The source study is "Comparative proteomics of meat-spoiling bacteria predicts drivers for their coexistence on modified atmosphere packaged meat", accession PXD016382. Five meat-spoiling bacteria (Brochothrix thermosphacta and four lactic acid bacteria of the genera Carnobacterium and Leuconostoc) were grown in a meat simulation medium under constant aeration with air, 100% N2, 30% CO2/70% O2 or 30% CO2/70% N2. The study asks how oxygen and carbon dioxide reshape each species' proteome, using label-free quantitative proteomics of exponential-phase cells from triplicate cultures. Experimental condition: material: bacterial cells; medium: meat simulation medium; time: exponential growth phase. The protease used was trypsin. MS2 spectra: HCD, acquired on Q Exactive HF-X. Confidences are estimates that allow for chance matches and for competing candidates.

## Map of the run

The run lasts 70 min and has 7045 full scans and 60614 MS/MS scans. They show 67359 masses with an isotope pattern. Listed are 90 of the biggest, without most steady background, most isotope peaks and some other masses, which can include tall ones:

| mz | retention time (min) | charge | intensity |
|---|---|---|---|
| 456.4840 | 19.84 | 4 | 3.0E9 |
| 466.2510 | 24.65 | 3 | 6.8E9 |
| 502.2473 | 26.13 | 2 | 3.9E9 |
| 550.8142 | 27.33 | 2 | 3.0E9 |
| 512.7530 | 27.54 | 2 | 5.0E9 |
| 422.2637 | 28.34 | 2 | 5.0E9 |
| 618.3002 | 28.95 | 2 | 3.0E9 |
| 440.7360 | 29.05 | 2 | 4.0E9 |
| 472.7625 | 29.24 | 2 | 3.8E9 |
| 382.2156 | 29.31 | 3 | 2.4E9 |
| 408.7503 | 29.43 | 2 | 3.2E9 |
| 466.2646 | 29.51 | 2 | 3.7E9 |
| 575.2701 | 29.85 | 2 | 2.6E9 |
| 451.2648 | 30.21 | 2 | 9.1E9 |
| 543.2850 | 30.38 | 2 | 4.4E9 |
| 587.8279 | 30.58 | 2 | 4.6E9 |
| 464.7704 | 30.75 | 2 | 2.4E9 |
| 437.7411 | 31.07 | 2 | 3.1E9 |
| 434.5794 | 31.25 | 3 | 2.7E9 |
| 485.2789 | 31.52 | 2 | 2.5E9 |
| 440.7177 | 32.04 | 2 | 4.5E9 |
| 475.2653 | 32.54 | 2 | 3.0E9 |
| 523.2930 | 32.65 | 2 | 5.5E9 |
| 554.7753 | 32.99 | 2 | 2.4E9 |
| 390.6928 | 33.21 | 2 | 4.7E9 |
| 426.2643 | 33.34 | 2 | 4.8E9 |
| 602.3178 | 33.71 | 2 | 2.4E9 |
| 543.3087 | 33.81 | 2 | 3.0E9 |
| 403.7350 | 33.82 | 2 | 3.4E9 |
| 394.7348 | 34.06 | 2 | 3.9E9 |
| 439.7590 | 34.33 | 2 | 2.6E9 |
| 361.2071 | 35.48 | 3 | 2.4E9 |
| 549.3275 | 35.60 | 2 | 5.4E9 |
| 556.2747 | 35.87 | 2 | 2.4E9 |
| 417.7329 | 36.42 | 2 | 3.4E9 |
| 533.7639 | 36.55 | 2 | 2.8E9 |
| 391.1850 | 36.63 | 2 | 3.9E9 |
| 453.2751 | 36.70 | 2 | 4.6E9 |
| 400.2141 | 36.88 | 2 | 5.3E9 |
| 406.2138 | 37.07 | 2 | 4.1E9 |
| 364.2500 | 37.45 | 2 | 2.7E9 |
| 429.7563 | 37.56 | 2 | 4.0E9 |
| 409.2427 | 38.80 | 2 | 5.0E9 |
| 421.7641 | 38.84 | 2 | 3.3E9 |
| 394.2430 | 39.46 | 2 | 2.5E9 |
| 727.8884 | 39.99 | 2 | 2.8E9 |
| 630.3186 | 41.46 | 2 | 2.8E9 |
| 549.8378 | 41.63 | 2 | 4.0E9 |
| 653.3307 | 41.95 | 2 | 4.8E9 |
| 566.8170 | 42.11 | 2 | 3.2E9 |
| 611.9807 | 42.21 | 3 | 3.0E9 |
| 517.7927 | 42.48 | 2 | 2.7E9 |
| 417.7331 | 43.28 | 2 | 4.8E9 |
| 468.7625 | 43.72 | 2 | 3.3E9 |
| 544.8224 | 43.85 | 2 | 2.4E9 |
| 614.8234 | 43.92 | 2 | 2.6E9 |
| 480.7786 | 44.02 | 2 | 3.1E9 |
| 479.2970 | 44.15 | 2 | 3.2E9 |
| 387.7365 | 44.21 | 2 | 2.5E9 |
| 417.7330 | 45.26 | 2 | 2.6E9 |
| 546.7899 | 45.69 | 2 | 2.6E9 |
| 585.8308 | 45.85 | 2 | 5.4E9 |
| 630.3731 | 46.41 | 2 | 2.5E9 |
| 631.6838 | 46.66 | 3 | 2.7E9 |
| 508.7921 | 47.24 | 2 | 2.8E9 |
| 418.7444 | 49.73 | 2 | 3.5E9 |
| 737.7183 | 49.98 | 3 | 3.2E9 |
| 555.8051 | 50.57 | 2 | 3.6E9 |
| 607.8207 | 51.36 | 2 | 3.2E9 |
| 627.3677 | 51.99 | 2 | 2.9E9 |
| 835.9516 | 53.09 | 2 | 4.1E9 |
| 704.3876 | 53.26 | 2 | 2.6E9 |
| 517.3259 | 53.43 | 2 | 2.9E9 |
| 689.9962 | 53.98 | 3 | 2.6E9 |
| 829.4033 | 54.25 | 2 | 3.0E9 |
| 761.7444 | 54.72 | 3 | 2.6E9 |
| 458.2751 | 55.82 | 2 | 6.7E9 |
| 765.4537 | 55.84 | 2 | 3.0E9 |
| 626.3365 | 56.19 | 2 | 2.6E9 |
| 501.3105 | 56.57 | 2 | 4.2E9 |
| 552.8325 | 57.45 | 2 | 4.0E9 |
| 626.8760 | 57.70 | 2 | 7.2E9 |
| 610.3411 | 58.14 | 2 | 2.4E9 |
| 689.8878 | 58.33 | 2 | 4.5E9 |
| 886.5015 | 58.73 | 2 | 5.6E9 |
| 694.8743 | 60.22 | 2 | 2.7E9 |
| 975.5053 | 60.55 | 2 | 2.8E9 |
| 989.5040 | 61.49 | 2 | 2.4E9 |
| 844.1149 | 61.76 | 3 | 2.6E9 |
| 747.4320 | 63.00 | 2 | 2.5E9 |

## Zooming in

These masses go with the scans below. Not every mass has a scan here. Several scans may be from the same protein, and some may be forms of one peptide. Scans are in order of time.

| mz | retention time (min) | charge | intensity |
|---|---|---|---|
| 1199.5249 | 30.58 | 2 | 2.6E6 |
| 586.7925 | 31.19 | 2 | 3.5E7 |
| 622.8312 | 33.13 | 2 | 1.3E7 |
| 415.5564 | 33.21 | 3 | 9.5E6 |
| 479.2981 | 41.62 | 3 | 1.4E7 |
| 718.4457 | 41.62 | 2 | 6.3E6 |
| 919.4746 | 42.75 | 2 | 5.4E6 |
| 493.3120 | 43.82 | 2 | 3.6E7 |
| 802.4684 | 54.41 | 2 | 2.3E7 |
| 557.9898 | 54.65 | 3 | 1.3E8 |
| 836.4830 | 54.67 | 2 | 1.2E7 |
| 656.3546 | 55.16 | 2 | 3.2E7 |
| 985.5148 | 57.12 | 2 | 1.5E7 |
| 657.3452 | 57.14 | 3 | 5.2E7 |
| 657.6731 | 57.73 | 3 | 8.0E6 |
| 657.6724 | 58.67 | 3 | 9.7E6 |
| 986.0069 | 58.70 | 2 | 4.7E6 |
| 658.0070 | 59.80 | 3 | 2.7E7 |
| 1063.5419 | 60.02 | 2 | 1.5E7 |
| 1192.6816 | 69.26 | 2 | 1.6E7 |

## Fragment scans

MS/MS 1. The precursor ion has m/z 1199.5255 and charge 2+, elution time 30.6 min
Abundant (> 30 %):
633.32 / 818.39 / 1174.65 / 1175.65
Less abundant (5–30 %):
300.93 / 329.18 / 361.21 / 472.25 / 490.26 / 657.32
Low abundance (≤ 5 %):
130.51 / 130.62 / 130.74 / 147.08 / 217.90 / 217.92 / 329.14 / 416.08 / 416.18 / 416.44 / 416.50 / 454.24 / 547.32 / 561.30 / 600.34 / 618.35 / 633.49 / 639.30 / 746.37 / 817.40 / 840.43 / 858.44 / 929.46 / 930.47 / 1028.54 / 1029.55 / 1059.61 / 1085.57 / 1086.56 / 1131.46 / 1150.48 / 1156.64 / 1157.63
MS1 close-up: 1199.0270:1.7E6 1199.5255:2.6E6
Peak assignments: nothing assigned
Match: unidentified

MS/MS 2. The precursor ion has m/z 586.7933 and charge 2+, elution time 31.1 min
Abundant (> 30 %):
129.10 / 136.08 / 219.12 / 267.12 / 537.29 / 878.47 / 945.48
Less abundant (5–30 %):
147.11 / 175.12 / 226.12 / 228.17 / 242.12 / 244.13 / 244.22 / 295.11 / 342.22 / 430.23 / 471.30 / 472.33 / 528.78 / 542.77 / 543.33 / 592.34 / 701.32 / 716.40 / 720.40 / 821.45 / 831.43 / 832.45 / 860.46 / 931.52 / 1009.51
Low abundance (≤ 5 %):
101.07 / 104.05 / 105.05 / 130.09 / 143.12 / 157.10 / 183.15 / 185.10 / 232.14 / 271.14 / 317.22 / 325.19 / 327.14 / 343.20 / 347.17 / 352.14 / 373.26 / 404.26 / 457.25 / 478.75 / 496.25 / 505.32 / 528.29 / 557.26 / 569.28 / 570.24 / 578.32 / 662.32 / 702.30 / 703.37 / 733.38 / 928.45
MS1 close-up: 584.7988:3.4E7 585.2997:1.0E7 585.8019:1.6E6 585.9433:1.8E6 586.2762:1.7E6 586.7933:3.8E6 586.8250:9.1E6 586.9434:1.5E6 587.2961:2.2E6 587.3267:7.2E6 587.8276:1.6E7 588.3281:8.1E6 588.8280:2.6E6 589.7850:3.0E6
Peak assignments:
mz,ion
147.11,y1
317.22,y3
404.26,y4
592.34,y6
720.40,y7
821.45,y8
878.47,y9
1009.51,y10
295.11,b2
352.14,b3
129.10,y1-H2O
130.09,y1-NH3
703.37,y7-NH3
860.46,y9-H2O
496.25,y10-H2O(2+)
267.12,a2
101.07,Imm-Q
104.05,Imm-M
136.08,Imm-Y
Match: YMGTQSTSGLK, probability 99%
From: FAD-dependent oxidoreductase (KIJ12_04950, A0A9Q3XSW9)

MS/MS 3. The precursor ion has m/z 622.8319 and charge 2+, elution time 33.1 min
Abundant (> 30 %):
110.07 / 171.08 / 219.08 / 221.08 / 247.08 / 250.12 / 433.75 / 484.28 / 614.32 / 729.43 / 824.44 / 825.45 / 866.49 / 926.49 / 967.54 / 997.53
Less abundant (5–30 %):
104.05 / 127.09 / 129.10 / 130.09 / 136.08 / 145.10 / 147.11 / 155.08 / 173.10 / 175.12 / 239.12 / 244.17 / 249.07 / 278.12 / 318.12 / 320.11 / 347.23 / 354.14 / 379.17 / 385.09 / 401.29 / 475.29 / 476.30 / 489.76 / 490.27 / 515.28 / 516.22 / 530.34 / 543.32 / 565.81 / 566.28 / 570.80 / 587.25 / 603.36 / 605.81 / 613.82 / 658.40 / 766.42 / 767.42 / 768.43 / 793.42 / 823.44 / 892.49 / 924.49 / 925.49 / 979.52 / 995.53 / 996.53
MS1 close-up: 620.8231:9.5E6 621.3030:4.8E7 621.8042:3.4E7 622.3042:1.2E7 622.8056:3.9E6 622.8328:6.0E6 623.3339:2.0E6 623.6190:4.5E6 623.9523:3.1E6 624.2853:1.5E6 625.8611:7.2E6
Peak assignments:
mz,ion
175.12,y1
401.29,y3
530.34,y4
658.40,y5
729.43,y6
866.49,y7
433.75,y7(2+)
967.54,y8
484.28,y8(2+)
565.81,y9(2+)
278.12,b2
379.17,b3
516.22,b4
250.12,a2
613.82,p-H2O(2+)
614.32,p-NH3(2+)
110.07,Imm-H
136.08,Imm-Y
Match: NYTHAQELIR, probability 99%
From: FAD-dependent oxidoreductase (KIJ12_04950, A0A9Q3XSW9)
Looks chimeric with: DMATGYQQTVK, charge 2, m/z 621.30; its peaks: y1 147.11, b2 247.08, b3 318.12, y3 347.23, y5 603.36, y6 766.42, y7 823.44, y8 924.49, y9 995.53

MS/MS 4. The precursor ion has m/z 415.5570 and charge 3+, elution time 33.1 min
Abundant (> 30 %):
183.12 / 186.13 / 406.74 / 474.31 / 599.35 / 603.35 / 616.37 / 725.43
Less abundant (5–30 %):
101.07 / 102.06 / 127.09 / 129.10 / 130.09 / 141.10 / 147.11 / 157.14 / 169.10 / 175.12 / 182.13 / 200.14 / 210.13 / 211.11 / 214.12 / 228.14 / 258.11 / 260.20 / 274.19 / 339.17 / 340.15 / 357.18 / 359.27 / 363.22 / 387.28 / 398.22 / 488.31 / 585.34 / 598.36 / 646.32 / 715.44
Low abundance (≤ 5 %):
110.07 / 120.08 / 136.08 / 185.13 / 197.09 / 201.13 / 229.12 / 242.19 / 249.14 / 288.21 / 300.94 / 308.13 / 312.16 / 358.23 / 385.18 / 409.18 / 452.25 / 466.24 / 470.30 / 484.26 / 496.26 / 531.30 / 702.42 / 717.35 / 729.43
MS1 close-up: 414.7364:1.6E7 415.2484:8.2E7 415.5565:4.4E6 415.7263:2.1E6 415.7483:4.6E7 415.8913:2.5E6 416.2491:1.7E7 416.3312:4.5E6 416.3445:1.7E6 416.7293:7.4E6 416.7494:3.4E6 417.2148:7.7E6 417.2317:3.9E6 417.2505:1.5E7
Peak assignments:
mz,ion
175.12,y1
288.21,y2
729.43,y6
484.26,y8(2+)
101.07,Imm-Q
102.06,Imm-E
110.07,Imm-H
136.08,Imm-Y
Match: NYTHAQELIR, probability 60%; or DSNDPVQISIR as its M+1 isotope, probability 10%
Another sequence also explains some of the peaks.
From: FAD-dependent oxidoreductase (KIJ12_04950, A0A9Q3XSW9), if the peptide is right

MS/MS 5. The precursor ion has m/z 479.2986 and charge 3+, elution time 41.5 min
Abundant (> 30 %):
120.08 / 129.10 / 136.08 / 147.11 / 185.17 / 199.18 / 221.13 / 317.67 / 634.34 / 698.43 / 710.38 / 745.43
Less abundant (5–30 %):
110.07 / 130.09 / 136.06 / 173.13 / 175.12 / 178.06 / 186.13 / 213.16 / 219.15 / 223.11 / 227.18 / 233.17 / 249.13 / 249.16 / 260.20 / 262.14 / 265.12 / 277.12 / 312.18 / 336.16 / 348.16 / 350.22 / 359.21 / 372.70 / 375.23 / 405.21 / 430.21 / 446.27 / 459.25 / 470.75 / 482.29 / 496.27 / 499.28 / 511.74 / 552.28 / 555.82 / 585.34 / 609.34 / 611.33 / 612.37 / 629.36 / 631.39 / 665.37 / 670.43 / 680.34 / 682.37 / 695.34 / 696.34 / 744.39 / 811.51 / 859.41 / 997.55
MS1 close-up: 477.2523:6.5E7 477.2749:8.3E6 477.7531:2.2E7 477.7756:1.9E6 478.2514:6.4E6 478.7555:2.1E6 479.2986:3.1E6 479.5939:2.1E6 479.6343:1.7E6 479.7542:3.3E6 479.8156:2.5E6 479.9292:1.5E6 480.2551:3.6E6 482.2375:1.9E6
Peak assignments:
mz,ion
147.11,y1
260.20,y2
631.39,y7
997.55,y11
499.28,y11(2+)
555.82,y12(2+)
612.37,y13(2+)
213.16,b2
129.10,y1-H2O
130.09,y1-NH3
185.17,a2
110.07,Imm-H
Match: VIIIGATHAGTAAIK, probability 90%
From: FAD-dependent oxidoreductase (KIJ12_04950, A0A9Q3XSW9)

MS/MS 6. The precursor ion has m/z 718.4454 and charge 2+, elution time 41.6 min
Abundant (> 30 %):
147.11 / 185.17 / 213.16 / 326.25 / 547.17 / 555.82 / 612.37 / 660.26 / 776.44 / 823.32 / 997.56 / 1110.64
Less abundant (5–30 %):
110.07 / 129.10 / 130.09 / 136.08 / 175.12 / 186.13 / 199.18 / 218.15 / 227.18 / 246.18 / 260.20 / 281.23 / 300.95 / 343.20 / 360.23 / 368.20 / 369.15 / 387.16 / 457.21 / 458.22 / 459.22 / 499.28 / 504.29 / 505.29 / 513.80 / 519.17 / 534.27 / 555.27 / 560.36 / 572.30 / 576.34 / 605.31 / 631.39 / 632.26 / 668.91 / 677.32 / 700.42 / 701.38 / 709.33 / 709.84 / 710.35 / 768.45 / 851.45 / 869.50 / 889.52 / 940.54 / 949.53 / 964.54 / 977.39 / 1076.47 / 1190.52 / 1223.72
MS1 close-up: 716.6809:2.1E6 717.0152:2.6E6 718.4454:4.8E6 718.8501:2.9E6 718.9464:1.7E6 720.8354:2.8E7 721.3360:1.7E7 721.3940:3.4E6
The same neutral mass as scan 5, at another charge and at about the same time. Recurring here: that scan's b2, y1, y2, y7, y11, y11(2+), y12(2+) and y13(2+).
Peak assignments:
mz,ion
147.11,y1
260.20,y2
631.39,y7
768.45,y8
869.50,y9
940.54,y10
997.56,y11
499.28,y11(2+)
1110.64,y12
555.82,y12(2+)
1223.72,y13
612.37,y13(2+)
668.91,y14(2+)
213.16,b2
326.25,b3
129.10,y1-H2O
130.09,y1-NH3
185.17,a2
199.18,internal II-CO
227.18,internal II
343.20,internal IGAT
110.07,Imm-H
Match: VIIIGATHAGTAAIK, probability 99%
From: FAD-dependent oxidoreductase (KIJ12_04950, A0A9Q3XSW9)

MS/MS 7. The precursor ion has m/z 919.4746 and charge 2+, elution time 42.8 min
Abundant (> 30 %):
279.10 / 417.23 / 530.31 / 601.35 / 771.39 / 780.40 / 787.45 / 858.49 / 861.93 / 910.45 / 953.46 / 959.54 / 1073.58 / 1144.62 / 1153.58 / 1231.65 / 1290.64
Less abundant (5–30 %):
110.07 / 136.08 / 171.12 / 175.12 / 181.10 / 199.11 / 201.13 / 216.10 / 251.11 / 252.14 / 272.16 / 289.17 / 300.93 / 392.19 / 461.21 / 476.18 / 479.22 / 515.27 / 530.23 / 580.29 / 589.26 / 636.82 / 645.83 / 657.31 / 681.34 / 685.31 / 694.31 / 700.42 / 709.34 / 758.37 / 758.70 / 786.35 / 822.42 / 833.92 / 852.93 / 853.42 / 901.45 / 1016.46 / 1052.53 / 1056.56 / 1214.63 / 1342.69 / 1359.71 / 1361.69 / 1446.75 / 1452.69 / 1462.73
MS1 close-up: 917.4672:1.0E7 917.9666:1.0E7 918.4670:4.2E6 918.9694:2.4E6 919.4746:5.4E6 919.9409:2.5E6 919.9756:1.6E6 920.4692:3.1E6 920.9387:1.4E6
Peak assignments:
mz,ion
175.12,y1
289.17,y2
417.23,y3
530.31,y4
601.35,y5
700.42,y6
787.45,y7
858.49,y8
959.54,y9
1073.58,y10
1144.62,y11
1231.65,y12
1359.71,y13
1446.75,y14
279.10,b2
392.19,b3
479.22,b4
694.31,b6
1056.56,y10-NH3
1214.63,y12-NH3
1342.69,y13-NH3
461.21,b4-H2O
251.11,a2
171.12,internal VA
201.13,internal IS
216.10,internal SQ
136.08,Imm-Y
Match: YDISQSANTASVAIQNR, probability 90%
From: FAD-dependent oxidoreductase (KIJ12_04950, A0A9Q3XSW9)

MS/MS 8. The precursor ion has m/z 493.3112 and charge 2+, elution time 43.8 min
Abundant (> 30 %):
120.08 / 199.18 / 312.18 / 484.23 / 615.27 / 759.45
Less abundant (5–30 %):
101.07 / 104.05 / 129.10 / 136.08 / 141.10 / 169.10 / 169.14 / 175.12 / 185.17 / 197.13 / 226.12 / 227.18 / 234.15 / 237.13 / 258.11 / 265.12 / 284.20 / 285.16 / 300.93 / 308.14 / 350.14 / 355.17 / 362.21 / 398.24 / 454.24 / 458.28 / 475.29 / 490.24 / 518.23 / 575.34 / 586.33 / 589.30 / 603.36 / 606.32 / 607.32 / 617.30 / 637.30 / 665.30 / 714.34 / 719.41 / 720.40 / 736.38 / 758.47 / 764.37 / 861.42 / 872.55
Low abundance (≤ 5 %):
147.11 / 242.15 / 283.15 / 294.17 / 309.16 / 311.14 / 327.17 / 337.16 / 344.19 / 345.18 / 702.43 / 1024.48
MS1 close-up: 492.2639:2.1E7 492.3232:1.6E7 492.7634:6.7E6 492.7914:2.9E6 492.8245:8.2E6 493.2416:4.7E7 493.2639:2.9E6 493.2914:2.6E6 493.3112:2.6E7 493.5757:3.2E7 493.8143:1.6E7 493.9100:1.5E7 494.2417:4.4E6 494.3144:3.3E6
Peak assignments:
mz,ion
147.11,y1
234.15,y2
362.21,y3
475.29,y4
603.36,y5
702.43,y6
759.45,y7
227.18,b2
284.20,b3
129.10,y1-H2O
344.19,y3-H2O
345.18,y3-NH3
586.33,y5-NH3
199.18,a2
285.16,internal GVQ
398.24,internal LGVQ
101.07,Imm-Q
Match: ILGVQLQSK, probability 99%
From: FAD-dependent oxidoreductase (KIJ12_04950, A0A9Q3XSW9)
Looks chimeric with: VPAGEYFVMGDHR, charge 3, m/z 493.24; its peaks: y1 175.12, b2 197.13, y2 312.18, b5 454.24, y4 484.23, y5 615.27, b6 617.30, y6 714.34, b7 764.37, y7 861.42, y8 1024.48

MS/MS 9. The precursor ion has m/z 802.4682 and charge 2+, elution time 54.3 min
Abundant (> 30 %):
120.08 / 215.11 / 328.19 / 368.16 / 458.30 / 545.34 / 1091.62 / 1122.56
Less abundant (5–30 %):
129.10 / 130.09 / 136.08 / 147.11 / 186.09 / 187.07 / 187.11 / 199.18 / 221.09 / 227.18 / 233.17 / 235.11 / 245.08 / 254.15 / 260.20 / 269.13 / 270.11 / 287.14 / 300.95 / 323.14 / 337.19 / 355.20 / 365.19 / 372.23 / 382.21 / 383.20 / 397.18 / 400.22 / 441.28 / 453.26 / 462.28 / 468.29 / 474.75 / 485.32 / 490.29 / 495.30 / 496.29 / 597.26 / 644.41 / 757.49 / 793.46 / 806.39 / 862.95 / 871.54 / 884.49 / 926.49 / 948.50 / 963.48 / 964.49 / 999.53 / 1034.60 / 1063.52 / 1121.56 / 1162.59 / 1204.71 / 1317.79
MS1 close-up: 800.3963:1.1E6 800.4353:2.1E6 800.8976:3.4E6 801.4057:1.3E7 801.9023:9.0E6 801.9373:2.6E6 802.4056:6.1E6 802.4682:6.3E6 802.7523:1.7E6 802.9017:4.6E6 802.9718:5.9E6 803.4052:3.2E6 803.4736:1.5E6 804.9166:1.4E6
Peak assignments:
mz,ion
147.11,y1
260.20,y2
458.30,y4
545.34,y5
644.41,y6
757.49,y7
871.54,y8
1034.60,y9
1091.62,y10
1204.71,y11
1317.79,y12
186.09,b2
287.14,b3
400.22,b4
129.10,y1-H2O
130.09,y1-NH3
441.28,y4-NH3
269.13,b3-H2O
270.11,b3-NH3
382.21,b4-H2O
383.20,b4-NH3
495.30,b5-H2O
496.29,b5-NH3
372.23,a4
793.46,p-H2O(2+)
187.11,internal VS
199.18,internal LI-CO
227.18,internal LI
136.08,Imm-Y
Match: QGTLIGYNLVSPTIK, probability 99%
From: FAD-dependent oxidoreductase (KIJ12_04950, A0A9Q3XSW9)
Looks chimeric with: YGFIGTGNMAQAMIK, charge 2, m/z 801.40; its peaks: b2 221.09, b3 368.16, y4 462.28, y9 963.48, y11 1121.56

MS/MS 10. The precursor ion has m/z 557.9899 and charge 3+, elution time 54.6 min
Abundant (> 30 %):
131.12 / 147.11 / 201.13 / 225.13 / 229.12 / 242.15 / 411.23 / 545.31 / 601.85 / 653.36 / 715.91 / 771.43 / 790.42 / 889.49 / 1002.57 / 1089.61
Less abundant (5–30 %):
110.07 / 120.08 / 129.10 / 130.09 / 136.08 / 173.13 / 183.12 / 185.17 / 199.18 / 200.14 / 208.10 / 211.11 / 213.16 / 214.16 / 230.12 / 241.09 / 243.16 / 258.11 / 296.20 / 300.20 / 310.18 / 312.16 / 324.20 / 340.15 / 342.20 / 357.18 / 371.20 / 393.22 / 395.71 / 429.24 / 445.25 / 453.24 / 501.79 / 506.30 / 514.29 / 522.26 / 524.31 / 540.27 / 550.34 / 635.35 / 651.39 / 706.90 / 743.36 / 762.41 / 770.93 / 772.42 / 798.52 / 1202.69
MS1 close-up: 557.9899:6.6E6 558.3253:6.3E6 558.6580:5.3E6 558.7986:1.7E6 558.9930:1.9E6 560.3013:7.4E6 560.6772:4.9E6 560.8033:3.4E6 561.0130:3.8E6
Peak assignments:
mz,ion
147.11,y1
310.18,y2
411.23,y3
540.27,y4
653.36,y5
790.42,y6
395.71,y6(2+)
889.49,y7
445.25,y7(2+)
1002.57,y8
501.79,y8(2+)
1089.61,y9
545.31,y9(2+)
1202.69,y10
601.85,y10(2+)
651.39,y11(2+)
715.91,y12(2+)
242.15,b2
371.20,b3
129.10,y1-H2O
130.09,y1-NH3
393.22,y3-H2O
522.26,y4-H2O
635.35,y5-H2O
772.42,y6-H2O
706.90,y12-H2O(2+)
770.93,y13-H2O(2+)
771.43,y13-NH3(2+)
225.13,b2-NH3
453.24,b4-NH3
214.16,a2
173.13,internal LS-CO
183.12,internal LS-H2O
185.17,internal VL-CO
201.13,internal LS
211.11,internal EV-H2O
213.16,internal VL
229.12,internal EV
230.12,internal QE-CO
258.11,internal QE
300.20,internal VLS
324.20,internal EVL-H2O
342.20,internal EVL
357.18,internal QEV
429.24,internal EVLS
110.07,Imm-H
136.08,Imm-Y
Match: LQEVLSLVHLETYK, probability 99%
From: ABC transporter ATP-binding protein (KIJ12_06115, A0A9Q3SVV4)

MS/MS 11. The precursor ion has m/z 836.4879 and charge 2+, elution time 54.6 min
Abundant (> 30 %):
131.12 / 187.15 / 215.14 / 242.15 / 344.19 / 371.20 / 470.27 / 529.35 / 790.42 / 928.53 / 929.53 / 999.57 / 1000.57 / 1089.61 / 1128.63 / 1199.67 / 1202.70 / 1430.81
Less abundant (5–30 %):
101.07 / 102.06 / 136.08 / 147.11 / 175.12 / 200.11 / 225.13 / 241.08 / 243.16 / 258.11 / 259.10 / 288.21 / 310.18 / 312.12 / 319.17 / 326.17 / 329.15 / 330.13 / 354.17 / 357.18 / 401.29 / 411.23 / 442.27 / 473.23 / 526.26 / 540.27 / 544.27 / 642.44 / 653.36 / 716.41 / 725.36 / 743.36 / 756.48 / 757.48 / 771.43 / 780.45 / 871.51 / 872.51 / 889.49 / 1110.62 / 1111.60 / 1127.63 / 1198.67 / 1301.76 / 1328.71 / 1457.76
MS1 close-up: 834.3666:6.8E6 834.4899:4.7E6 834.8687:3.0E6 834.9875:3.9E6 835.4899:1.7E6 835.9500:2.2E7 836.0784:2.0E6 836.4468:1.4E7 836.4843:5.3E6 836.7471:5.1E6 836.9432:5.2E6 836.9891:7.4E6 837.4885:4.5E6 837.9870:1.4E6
Same neutral mass as scan 10, at another charge and at about the same time. Shared peaks include that scan's y2, y3, y4, y5, y6, y7, y9 and y10.
Peak assignments:
mz,ion
147.11,y1
310.18,y2
411.23,y3
540.27,y4
653.36,y5
790.42,y6
889.49,y7
1089.61,y9
1202.70,y10
1301.76,y11
1430.81,y12
242.15,b2
371.20,b3
470.27,b4
771.43,y13-NH3(2+)
225.13,b2-NH3
354.17,b3-NH3
442.27,a4
357.18,internal QEV
101.07,Imm-Q
102.06,Imm-E
136.08,Imm-Y
Match: LQEVLSLVHLETYK, probability 90%
From: ABC transporter ATP-binding protein (KIJ12_06115, A0A9Q3SVV4)
Looks chimeric with: TLEEAQAGDNIGALLR, charge 2, m/z 835.95; its peaks: y1 175.12, b2 215.14, y2 288.21, b3 344.19, y3 401.29, b4 473.23, y5 529.35, b5 544.27, y6 642.44, b7 743.36, y7 756.48, y8 871.51, y9 928.53, y10 999.57, y11 1127.63, y12 1198.67

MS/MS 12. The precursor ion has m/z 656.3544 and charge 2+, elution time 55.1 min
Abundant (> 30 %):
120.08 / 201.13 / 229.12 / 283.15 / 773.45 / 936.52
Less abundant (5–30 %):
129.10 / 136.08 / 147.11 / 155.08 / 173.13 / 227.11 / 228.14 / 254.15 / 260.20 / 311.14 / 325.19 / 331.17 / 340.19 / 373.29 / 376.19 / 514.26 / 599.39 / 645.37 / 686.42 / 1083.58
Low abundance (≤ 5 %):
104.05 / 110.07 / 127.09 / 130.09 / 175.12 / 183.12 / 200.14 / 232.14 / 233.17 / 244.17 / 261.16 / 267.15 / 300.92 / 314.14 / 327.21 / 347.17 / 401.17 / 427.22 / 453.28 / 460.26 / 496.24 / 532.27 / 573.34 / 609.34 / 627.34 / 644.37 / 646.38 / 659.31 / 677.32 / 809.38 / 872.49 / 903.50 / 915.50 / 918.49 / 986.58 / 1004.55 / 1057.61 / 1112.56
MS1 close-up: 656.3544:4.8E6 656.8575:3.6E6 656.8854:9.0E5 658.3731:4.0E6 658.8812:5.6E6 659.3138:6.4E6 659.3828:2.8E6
Peak assignments:
mz,ion
147.11,y1
260.20,y2
373.29,y3
599.39,y5
686.42,y6
773.45,y7
936.52,y8
1083.58,y9
229.12,b2
376.19,b3
129.10,y1-H2O
130.09,y1-NH3
201.13,a2
227.11,internal PE
233.17,internal LF-CO
261.16,internal LF
283.15,internal FY-CO
311.14,internal FY
314.14,internal SPE
340.19,internal PEI
401.17,internal SSPE
427.22,internal SPEI
120.08,Imm-F
136.08,Imm-Y
Match: DLFYSSPEILK, probability 99%
From: FAD-dependent oxidoreductase (KIJ12_04950, A0A9Q3XSW9)

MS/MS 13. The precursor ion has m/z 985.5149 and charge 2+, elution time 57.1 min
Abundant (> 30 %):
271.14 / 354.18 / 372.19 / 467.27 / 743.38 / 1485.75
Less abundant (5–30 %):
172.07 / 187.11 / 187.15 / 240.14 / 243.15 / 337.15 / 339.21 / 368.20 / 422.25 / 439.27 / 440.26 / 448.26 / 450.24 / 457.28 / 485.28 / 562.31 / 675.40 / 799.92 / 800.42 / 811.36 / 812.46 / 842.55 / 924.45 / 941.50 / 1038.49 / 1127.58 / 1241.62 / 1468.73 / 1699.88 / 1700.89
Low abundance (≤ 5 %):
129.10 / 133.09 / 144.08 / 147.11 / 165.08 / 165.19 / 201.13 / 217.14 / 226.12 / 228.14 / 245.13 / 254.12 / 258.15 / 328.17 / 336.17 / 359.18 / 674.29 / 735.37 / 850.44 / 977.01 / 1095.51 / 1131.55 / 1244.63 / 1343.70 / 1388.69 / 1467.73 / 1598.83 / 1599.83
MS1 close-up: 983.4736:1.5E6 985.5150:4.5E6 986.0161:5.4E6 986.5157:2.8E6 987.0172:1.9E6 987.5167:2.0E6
Peak assignments:
mz,ion
147.11,y1
448.26,y4
562.31,y5
675.40,y6
941.50,y8
1127.58,y9
1241.62,y10
1388.69,y11
1485.75,y12
743.38,y12(2+)
1598.83,y13
799.92,y13(2+)
1699.88,y14
850.44,y14(2+)
172.07,b2
271.14,b3
372.19,b4
485.28,b5
129.10,y1-H2O
1467.73,y12-H2O
1468.73,y12-NH3
254.12,b3-NH3
354.18,b4-H2O
467.27,b5-H2O
144.08,a2
243.15,a3
457.28,a5
977.01,p-NH3(2+)
201.13,internal VT
217.14,internal PF-CO
228.14,internal IN
240.14,internal GVT-H2O
245.13,internal PF
258.15,internal GVT
359.18,internal PFN
811.36,internal PFNWEH
800.42,y13(2+) 13C
1599.83,y13 13C
1700.89,y14 13C
Match: NGVTIPFNWEHINGPFK, probability 99%
From: ABC transporter ATP-binding protein (KIJ12_06115, A0A9Q3SVV4)

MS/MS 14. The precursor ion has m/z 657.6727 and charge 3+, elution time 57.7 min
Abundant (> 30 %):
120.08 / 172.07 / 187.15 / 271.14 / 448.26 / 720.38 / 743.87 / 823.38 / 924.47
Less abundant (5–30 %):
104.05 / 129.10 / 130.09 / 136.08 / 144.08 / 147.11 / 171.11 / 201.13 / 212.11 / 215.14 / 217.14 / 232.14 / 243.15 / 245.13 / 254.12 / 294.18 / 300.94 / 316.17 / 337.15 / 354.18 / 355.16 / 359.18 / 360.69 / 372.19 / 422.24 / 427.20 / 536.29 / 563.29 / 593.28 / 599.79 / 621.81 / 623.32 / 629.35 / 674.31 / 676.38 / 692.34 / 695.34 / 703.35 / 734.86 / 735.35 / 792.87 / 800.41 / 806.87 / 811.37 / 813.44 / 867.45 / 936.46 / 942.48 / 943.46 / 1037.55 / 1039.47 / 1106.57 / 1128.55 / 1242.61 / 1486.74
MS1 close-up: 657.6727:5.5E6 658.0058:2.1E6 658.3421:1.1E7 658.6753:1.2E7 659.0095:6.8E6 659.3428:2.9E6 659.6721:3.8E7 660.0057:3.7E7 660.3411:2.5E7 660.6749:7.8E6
Against scan 13, the neutral mass is about 0.98 Da heavier. Shared peaks include scan 13's b2, b3, b4, y1 and y4. Shifted by that mass: that scan's y5 to 563.29, y6 to 676.38, y8 to 942.48, y9 to 1128.55, y10 to 1242.61.
Peak assignments:
mz,ion
147.11,y1
294.18,y2
448.26,y4
563.29,y5
676.38,y6
813.44,y7
942.48,y8
1128.55,y9
1242.61,y10
621.81,y10(2+)
695.34,y11(2+)
1486.74,y12
743.87,y12(2+)
800.41,y13(2+)
172.07,b2
271.14,b3
372.19,b4
129.10,y1-H2O
130.09,y1-NH3
924.47,y8-H2O
734.86,y12-H2O(2+)
735.35,y12-NH3(2+)
254.12,b3-NH3
354.18,b4-H2O
355.16,b4-NH3
144.08,a2
243.15,a3
187.15,internal TI-CO
201.13,internal VT
215.14,internal TI
217.14,internal PF-CO
245.13,internal PF
359.18,internal PFN
811.37,internal PFNWEH
120.08,Imm-F
Match: NGVTIPFNWEHIN(+0.98)GPFK, probability 99%
From: ABC transporter ATP-binding protein (KIJ12_06115, A0A9Q3SVV4)

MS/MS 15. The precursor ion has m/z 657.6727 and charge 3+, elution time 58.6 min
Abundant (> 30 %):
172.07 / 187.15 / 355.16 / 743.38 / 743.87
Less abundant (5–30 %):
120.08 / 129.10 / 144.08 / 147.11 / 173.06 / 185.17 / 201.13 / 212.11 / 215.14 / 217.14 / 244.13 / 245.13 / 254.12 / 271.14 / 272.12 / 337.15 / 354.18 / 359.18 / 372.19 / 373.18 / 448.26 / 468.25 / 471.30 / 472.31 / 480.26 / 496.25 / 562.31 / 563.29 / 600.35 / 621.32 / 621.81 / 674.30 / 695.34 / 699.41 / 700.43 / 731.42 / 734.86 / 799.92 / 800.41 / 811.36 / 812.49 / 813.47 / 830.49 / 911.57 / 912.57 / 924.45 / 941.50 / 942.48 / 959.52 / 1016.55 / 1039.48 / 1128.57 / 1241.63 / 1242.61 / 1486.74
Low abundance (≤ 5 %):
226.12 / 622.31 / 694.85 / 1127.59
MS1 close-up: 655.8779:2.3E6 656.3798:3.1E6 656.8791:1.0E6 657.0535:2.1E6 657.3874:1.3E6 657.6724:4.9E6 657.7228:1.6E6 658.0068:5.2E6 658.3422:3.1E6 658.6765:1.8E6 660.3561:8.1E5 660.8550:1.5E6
Same precursor as scan 14. Recurring here: scan 14's y8, y9, y10, y10(2+), y11(2+), y12, y12(2+) and y13(2+).
Peak assignments:
mz,ion
147.11,y1
448.26,y4
563.29,y5
942.48,y8
1128.57,y9
1242.61,y10
621.81,y10(2+)
695.34,y11(2+)
1486.74,y12
743.87,y12(2+)
800.41,y13(2+)
172.07,b2
271.14,b3
372.19,b4
129.10,y1-H2O
734.86,y12-H2O(2+)
254.12,b3-NH3
354.18,b4-H2O
355.16,b4-NH3
468.25,b5-NH3
144.08,a2
173.06,internal N(+0.98)G
187.15,internal TI-CO
201.13,internal VT
215.14,internal TI
217.14,internal PF-CO
245.13,internal PF
359.18,internal PFN
674.30,internal PFNWE
811.36,internal PFNWEH
120.08,Imm-F
Match: NGVTIPFNWEHIN(+0.98)GPFK, probability 90%
From: ABC transporter ATP-binding protein (KIJ12_06115, A0A9Q3SVV4)

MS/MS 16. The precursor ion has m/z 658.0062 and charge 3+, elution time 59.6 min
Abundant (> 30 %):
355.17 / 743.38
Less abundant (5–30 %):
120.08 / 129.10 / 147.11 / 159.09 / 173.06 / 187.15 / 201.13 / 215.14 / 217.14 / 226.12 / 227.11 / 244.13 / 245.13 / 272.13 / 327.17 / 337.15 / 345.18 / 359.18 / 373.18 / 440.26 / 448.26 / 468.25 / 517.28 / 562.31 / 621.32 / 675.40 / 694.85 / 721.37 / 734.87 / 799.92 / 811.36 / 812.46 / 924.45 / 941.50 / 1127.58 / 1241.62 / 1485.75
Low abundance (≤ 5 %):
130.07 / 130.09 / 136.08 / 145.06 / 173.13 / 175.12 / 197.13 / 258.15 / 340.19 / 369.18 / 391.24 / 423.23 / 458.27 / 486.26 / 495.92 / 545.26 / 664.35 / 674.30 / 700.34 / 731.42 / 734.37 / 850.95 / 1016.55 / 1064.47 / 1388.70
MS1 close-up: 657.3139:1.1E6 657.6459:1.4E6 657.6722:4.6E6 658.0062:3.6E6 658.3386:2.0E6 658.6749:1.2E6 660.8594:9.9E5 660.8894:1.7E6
Peak assignments:
mz,ion
147.11,y1
391.24,y3
448.26,y4
562.31,y5
675.40,y6
941.50,y8
1127.58,y9
1241.62,y10
621.32,y10(2+)
1388.70,y11
694.85,y11(2+)
1485.75,y12
743.38,y12(2+)
799.92,y13(2+)
173.06,b2
272.13,b3
373.18,b4
486.26,b5
129.10,y1-H2O
130.09,y1-NH3
734.37,y12-H2O(2+)
734.87,y12-NH3(2+)
355.17,b4-H2O
468.25,b5-H2O
145.06,a2
244.13,a3
345.18,a4
458.27,a5
173.13,internal VT-CO
187.15,internal TI-CO
197.13,internal TI-H2O
201.13,internal VT
215.14,internal TI
217.14,internal PF-CO
245.13,internal PF
258.15,internal GVT
359.18,internal PFN
545.26,internal PFNW
674.30,internal PFNWE
811.36,internal PFNWEH
120.08,Imm-F
159.09,Imm-W
Match: N(+0.98)GVTIPFNWEHINGPFK as its M+1 isotope, probability 90%
From: ABC transporter ATP-binding protein (KIJ12_06115, A0A9Q3SVV4)

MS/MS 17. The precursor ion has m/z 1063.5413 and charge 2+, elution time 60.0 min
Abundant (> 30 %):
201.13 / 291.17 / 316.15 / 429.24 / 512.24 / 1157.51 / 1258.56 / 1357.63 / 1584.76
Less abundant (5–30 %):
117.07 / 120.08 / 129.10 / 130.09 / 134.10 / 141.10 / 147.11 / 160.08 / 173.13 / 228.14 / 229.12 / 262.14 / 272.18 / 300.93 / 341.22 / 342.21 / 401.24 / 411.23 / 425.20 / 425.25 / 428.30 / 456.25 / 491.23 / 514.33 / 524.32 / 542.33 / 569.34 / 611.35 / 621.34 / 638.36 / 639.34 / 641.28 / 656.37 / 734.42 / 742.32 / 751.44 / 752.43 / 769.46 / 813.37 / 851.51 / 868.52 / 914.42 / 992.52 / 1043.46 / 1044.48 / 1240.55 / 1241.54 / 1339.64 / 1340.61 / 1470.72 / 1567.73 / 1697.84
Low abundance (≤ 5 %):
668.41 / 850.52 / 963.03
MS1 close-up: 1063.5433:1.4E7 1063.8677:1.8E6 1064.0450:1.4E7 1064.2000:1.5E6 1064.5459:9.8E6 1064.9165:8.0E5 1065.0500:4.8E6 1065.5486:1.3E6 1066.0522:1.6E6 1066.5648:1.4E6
Peak assignments:
mz,ion
147.11,y1
262.14,y2
512.24,y4
641.28,y5
813.37,y7
914.42,y8
1043.46,y9
1157.51,y10
1258.56,y11
1357.63,y12
1470.72,y13
1584.76,y14
1697.84,y15
201.13,b2
316.15,b3
429.24,b4
542.33,b5
656.37,b6
769.46,b7
868.52,b8
129.10,y1-H2O
130.09,y1-NH3
1240.55,y11-H2O
1241.54,y11-NH3
1340.61,y12-NH3
1567.73,y14-NH3
411.23,b4-H2O
524.32,b5-H2O
638.36,b6-H2O
639.34,b6-NH3
751.44,b7-H2O
752.43,b7-NH3
850.52,b8-H2O
173.13,a2
401.24,a4
514.33,a5
228.14,internal LN
229.12,internal DI
341.22,internal ILN
342.21,internal DIL
456.25,internal DILN
Match: TVDILNLVTNETATESYDK, probability 99%
From: FAD-dependent oxidoreductase (KIJ12_04950, A0A9Q3XSW9)

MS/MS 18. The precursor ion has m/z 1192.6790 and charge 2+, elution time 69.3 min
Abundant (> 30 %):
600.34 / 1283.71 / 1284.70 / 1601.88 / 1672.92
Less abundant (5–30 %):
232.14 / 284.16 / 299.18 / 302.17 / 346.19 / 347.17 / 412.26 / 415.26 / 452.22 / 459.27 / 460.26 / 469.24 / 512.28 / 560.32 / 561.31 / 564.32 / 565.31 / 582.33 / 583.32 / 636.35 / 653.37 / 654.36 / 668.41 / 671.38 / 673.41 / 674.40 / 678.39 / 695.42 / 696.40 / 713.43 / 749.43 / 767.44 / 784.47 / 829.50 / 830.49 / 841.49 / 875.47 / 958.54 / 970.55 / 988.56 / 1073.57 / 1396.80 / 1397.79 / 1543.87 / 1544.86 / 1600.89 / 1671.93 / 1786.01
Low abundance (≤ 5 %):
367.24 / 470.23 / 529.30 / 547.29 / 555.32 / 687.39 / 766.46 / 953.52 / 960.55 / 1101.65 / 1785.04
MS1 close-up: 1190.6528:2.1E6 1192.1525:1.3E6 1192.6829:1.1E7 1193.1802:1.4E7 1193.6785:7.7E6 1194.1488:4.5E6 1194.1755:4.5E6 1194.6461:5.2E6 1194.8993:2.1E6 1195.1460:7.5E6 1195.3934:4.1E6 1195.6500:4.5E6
Peak assignments:
mz,ion
232.14,y2
346.19,y3
459.27,y4
560.32,y5
673.41,y6
829.50,y8
958.54,y9
1073.57,y10
1283.71,y12
1396.80,y13
1543.87,y14
1600.89,y15
1671.93,y16
302.17,b3
415.26,b4
529.30,b5
600.34,b6
713.43,b7
784.47,b8
841.49,b9
988.56,b10
1101.65,b11
284.16,b3-H2O
512.28,b5-NH3
582.33,b6-H2O
583.32,b6-NH3
695.42,b7-H2O
696.40,b7-NH3
766.46,b8-H2O
767.44,b8-NH3
970.55,b10-H2O
299.18,internal LNA
412.26,internal ILNA
1284.70,y12 13C
1397.79,y13 13C
1544.86,y14 13C
1601.88,y15 13C
1672.92,y16 13C
Match: STILNAIAGFIPIDEGVITINGR, probability 99%
From: ABC transporter ATP-binding protein (KIJ12_06115, A0A9Q3SVV4)

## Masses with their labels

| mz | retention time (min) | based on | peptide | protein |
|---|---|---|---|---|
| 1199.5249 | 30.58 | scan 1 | not assigned | - |
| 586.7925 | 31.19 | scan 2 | YMGTQSTSGLK | FAD-dependent oxidoreductase (A0A9Q3XSW9) |
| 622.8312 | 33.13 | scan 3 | NYTHAQELIR | FAD-dependent oxidoreductase (A0A9Q3XSW9) |
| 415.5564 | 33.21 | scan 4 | NYTHAQELIR (uncertain) | FAD-dependent oxidoreductase (A0A9Q3XSW9), if the peptide is right |
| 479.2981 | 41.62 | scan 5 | VIIIGATHAGTAAIK | FAD-dependent oxidoreductase (A0A9Q3XSW9) |
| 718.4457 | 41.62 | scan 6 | VIIIGATHAGTAAIK | FAD-dependent oxidoreductase (A0A9Q3XSW9) |
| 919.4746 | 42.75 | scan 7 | YDISQSANTASVAIQNR | FAD-dependent oxidoreductase (A0A9Q3XSW9) |
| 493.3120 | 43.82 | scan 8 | ILGVQLQSK | FAD-dependent oxidoreductase (A0A9Q3XSW9) |
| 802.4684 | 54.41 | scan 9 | QGTLIGYNLVSPTIK | FAD-dependent oxidoreductase (A0A9Q3XSW9) |
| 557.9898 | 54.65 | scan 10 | LQEVLSLVHLETYK | ABC transporter ATP-binding protein (A0A9Q3SVV4) |
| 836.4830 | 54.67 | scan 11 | LQEVLSLVHLETYK | ABC transporter ATP-binding protein (A0A9Q3SVV4) |
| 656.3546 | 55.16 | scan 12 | DLFYSSPEILK | FAD-dependent oxidoreductase (A0A9Q3XSW9) |
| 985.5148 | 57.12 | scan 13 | NGVTIPFNWEHINGPFK | ABC transporter ATP-binding protein (A0A9Q3SVV4) |
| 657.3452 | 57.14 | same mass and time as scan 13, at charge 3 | NGVTIPFNWEHINGPFK | ABC transporter ATP-binding protein (A0A9Q3SVV4) |
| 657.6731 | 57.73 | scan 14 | NGVTIPFNWEHIN(+0.98)GPFK | ABC transporter ATP-binding protein (A0A9Q3SVV4) |
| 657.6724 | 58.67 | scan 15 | NGVTIPFNWEHIN(+0.98)GPFK | ABC transporter ATP-binding protein (A0A9Q3SVV4) |
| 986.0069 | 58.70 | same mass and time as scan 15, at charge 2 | NGVTIPFNWEHIN(+0.98)GPFK | ABC transporter ATP-binding protein (A0A9Q3SVV4) |
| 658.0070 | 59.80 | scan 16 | N(+0.98)GVTIPFNWEHINGPFK as its M+1 isotope | ABC transporter ATP-binding protein (A0A9Q3SVV4) |
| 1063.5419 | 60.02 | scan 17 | TVDILNLVTNETATESYDK | FAD-dependent oxidoreductase (A0A9Q3XSW9) |
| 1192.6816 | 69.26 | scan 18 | STILNAIAGFIPIDEGVITINGR | ABC transporter ATP-binding protein (A0A9Q3SVV4) |

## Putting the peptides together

- Scans 2, 3, 5, 6, 7, 8, 9, 12 and 17: 8 peptides of FAD-dependent oxidoreductase (KIJ12_04950, A0A9Q3XSW9). These scans cover residues 3-17, 57-67, 88-106, 133-142, 305-330 and 386-411 of its 448 residues. Scan 4 may belong here too.
- Scans 10, 11, 13, 14, 15, 16 and 18: 3 peptides of ABC transporter ATP-binding protein (KIJ12_06115, A0A9Q3SVV4). These scans cover residues 43-65, 114-127 and 255-271 of its 360 residues.